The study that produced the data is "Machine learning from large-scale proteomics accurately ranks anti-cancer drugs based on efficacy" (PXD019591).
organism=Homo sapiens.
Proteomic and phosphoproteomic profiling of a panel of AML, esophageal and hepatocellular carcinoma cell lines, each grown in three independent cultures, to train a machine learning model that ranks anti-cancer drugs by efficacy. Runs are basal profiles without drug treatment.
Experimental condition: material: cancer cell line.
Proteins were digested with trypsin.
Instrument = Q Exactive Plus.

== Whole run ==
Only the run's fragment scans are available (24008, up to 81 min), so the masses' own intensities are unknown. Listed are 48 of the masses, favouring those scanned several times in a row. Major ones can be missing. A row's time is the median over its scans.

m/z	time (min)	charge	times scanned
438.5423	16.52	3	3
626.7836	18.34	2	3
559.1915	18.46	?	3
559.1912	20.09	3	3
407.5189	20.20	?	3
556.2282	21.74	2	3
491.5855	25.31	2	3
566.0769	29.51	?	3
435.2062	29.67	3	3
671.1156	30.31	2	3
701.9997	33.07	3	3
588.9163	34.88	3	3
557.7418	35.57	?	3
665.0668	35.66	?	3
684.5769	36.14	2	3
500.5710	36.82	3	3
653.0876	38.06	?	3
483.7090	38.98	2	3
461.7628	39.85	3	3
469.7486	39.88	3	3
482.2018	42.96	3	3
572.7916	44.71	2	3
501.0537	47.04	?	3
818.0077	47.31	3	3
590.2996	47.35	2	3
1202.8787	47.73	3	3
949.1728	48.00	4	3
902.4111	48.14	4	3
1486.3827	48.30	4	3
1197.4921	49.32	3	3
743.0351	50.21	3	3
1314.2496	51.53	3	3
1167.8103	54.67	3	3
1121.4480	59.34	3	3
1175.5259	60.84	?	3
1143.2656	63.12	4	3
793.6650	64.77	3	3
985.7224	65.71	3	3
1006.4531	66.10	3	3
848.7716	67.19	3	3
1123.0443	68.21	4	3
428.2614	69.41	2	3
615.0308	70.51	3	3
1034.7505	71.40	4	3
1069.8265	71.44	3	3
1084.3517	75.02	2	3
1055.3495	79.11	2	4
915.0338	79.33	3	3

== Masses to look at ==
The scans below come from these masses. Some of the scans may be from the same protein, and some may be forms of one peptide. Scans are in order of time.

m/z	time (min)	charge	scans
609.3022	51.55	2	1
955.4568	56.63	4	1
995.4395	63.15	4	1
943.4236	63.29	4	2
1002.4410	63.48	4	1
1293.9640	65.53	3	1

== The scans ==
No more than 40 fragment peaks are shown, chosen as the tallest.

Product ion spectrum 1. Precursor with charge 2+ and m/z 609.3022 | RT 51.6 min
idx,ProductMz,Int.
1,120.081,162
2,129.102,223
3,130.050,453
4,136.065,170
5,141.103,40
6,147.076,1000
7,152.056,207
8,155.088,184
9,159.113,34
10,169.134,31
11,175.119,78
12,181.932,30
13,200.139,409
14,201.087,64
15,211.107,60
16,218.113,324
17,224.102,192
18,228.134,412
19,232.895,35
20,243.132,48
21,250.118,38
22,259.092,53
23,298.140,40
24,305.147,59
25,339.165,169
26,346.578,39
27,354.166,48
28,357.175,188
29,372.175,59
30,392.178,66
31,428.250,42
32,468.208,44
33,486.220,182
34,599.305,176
Putative peptide: NLEELNISSAQ
Certainty: secure
Identified fragments:
mz,ion
130.050,y1-NH3
147.076,y1
200.139,a2
201.087,y2-NH3
211.107,b2-NH3
218.113,y2
228.134,b2
243.132,internal LE
259.092,internal EE
305.147,y3
339.165,b3-H2O
354.166,internal LEE-H2O
357.175,b3
372.175,internal LEE
392.178,y4
428.250,internal LNIS
468.208,b4-H2O
486.220,b4
599.305,b5

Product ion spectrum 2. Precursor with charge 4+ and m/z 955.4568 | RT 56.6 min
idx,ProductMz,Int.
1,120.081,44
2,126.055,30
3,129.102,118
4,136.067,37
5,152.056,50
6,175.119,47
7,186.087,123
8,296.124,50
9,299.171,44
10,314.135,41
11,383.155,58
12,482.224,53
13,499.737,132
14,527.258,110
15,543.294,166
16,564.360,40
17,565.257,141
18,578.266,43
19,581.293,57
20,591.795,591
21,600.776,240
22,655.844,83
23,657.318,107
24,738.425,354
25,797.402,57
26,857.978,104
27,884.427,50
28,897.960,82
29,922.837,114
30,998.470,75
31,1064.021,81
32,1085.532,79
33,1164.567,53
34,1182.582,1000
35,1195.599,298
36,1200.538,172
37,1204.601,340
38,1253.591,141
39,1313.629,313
Putative peptide: KHNLFEDNMALPSES[Phospho]VSSLTDLKPPTGSNQASPAR
Certainty: outside chance
Alternatives: KHNLFEDNMALPSESVS[Phospho]SLTDLKPPTGSNQASPAR, outside chance; KHNLFEDNMALPSESVSS[Phospho]LTDLKPPTGSNQASPAR, outside chance; KHNLFEDNMALPSESVSSLT[Phospho]DLKPPTGSNQASPAR, outside chance
Identified fragments for the leading candidate:
mz,ion
120.081,immonium F
175.119,y1
296.124,internal PSE-H2O
314.135,internal PSE
499.737,b8^2
565.257,b9^2
591.795,y12^2
600.776,b10^2
655.844,y13^2
657.318,b11^2
884.427,b7
998.470,b8
1085.532,y11
1164.567,y12-H2O
1182.582,y12
1200.538,b10
1204.601,y24-H3PO4^2
1253.591,y24^2
1313.629,b11

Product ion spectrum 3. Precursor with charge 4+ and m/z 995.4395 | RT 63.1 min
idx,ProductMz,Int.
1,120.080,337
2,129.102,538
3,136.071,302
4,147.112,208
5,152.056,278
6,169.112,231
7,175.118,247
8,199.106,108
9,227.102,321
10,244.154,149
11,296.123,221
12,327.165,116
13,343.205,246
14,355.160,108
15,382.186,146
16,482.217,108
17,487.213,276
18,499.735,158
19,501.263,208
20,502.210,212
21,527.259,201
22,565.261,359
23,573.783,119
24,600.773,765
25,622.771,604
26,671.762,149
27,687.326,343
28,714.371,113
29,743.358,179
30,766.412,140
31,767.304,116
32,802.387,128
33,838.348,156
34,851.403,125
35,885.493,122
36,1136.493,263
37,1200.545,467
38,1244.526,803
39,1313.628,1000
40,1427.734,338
Putative peptide: KHNLFEDNMALPSES[Phospho]VSSLTDLKPPTGS[Phospho]NQAS[Phospho]PAR
Certainty: outside chance
Alternatives: KHNLFEDNMALPSESVS[Phospho]SLTDLKPPTGS[Phospho]NQAS[Phospho]PAR, outside chance; KHNLFEDNMALPS[Phospho]ESVSSLTDLKPPTGS[Phospho]NQAS[Phospho]PAR, outside chance; KHNLFEDNMALPSESVSS[Phospho]LTDLKPPTGS[Phospho]NQAS[Phospho]PAR, outside chance
Identified fragments for the leading candidate:
mz,ion
120.080,immonium F
175.118,y1
199.106,internal PT
343.205,y3
355.160,y6^2
499.735,b8^2
565.261,b9^2
600.773,b10^2
622.771,y12-H3PO4^2
671.762,y12^2
743.358,y14-H3PO4^2
851.403,y16-H3PO4^2
1200.545,b10
1244.526,y12-H3PO4
1313.628,b11

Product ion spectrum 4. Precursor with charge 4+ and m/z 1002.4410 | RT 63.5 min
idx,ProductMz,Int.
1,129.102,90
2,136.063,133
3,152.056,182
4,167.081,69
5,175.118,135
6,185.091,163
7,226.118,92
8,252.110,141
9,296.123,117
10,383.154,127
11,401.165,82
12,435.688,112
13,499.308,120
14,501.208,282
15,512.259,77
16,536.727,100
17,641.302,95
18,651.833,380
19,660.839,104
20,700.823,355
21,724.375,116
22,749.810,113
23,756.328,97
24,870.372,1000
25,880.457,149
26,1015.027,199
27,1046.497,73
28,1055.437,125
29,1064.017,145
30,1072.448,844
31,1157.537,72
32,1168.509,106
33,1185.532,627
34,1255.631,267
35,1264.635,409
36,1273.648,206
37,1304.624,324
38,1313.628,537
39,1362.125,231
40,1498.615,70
Putative peptide: HNLFEDNMALPSES[Phospho]VSSLTDLKPPTGS[Phospho]NQAS[Phospho]PARR
Certainty: outside chance
Alternatives: HNLFEDNMALPS[Phospho]ESVSSLTDLKPPTGS[Phospho]NQAS[Phospho]PARR, outside chance; HNLFEDNMALPSESVS[Phospho]SLTDLKPPTGS[Phospho]NQAS[Phospho]PARR, outside chance; HNLFEDNMALPSESVSS[Phospho]LTDLKPPTGS[Phospho]NQAS[Phospho]PARR, outside chance
Identified fragments for the leading candidate:
mz,ion
167.081,internal PS-H2O
175.118,y1
185.091,internal PS
252.110,b2
435.688,b7^2
499.308,y4
501.208,b8^2
512.259,b4
536.727,b9^2
641.302,b5
700.823,y13-H3PO4^2
749.810,y13^2
756.328,b6
870.372,b7
1072.448,b9
1157.537,a10
1168.509,b10-NH3
1185.532,b10
1498.615,y13

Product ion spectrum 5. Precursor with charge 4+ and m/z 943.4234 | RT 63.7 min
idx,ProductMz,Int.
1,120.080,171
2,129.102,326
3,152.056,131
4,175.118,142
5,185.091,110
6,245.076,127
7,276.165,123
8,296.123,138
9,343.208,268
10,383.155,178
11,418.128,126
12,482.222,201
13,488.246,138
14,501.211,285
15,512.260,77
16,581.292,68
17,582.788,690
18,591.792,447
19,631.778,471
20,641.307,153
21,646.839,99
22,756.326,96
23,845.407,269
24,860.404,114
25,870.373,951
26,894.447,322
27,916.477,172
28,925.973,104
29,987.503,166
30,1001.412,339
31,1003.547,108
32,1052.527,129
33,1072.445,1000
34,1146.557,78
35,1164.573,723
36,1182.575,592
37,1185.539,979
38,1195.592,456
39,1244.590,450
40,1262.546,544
Putative peptide: HNLFEDNMALPSES[Phospho]VSSLTDLKPPTGSNQAS[Phospho]PAR
Certainty: outside chance
Alternatives: HNLFEDNMALPSESVS[Phospho]SLTDLKPPTGSNQAS[Phospho]PAR, outside chance; HNLFEDNMALPSESVSS[Phospho]LTDLKPPTGSNQAS[Phospho]PAR, outside chance; HNLFEDNMALPS[Phospho]ESVSSLTDLKPPTGSNQAS[Phospho]PAR, outside chance
Identified fragments for the leading candidate:
mz,ion
120.080,immonium F
175.118,y1
185.091,internal PS
245.076,internal ED
343.208,y3
501.211,b8^2
512.260,b4
582.788,y12-H3PO4^2
631.778,y12^2
641.307,b5
646.839,y13-H3PO4^2
756.326,b6
860.404,y16^2
870.373,b7
1001.412,b8
1072.445,b9
1164.573,y12-H3PO4
1185.539,b10
1244.590,y24-H3PO4^2
1262.546,y12

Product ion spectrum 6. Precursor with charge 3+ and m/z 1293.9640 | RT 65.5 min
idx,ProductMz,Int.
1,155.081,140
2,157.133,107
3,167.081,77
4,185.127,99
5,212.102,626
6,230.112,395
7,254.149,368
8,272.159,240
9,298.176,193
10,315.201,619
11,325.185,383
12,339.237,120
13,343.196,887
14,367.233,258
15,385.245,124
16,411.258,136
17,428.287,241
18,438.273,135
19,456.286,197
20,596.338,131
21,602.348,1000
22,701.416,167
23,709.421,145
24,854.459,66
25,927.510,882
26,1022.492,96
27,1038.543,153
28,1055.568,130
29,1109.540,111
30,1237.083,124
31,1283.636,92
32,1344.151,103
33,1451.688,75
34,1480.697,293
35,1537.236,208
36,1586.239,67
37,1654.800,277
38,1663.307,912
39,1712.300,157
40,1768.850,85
Putative peptide: ASAILPGVLGSETLSNEVFQES[Phospho]EEEKQPEVPSSLAK
Certainty: probable
Alternatives: ASAILPGVLGSETLS[Phospho]NEVFQESEEEKQPEVPSSLAK, outside chance
Identified fragments for the leading candidate:
mz,ion
155.081,internal PG
157.133,internal AI-CO
185.127,internal AI
212.102,b3-H2O
230.112,b3
254.149,internal PGV
272.159,internal SAI
315.201,a4
325.185,b4-H2O
343.196,b4
367.233,internal LPGV
385.245,internal SAIL
438.273,b5-H2O
602.348,y6
701.416,y7
709.421,b8
927.510,y9
1022.492,y18-H3PO4^2
1038.543,y10-NH3
1055.568,y10
1237.083,y22-H3PO4^2
1344.151,y24-H3PO4^2
1480.697,y27-H3PO4^2
1537.236,y28-H3PO4^2
1586.239,y28^2
1768.850,y16-H3PO4

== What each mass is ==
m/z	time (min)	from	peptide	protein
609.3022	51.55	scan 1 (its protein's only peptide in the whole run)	NLEELNISSAQ	MRPS17 (rests on one peptide)
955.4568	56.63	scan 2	KHNLFEDNMALPSES[Phospho]VSSLTDLKPPTGSNQASPAR (only a guess)	NIBAN1, if the peptide is right
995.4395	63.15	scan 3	KHNLFEDNMALPSES[Phospho]VSSLTDLKPPTGS[Phospho]NQAS[Phospho]PAR (only a guess)	NIBAN1, if the peptide is right
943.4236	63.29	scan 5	HNLFEDNMALPSES[Phospho]VSSLTDLKPPTGSNQAS[Phospho]PAR (only a guess)	NIBAN1, if the peptide is right
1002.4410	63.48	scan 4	HNLFEDNMALPSES[Phospho]VSSLTDLKPPTGS[Phospho]NQAS[Phospho]PARR (only a guess)	NIBAN1, if the peptide is right
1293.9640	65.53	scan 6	ASAILPGVLGSETLSNEVFQES[Phospho]EEEKQPEVPSSLAK (site uncertain)	NIBAN1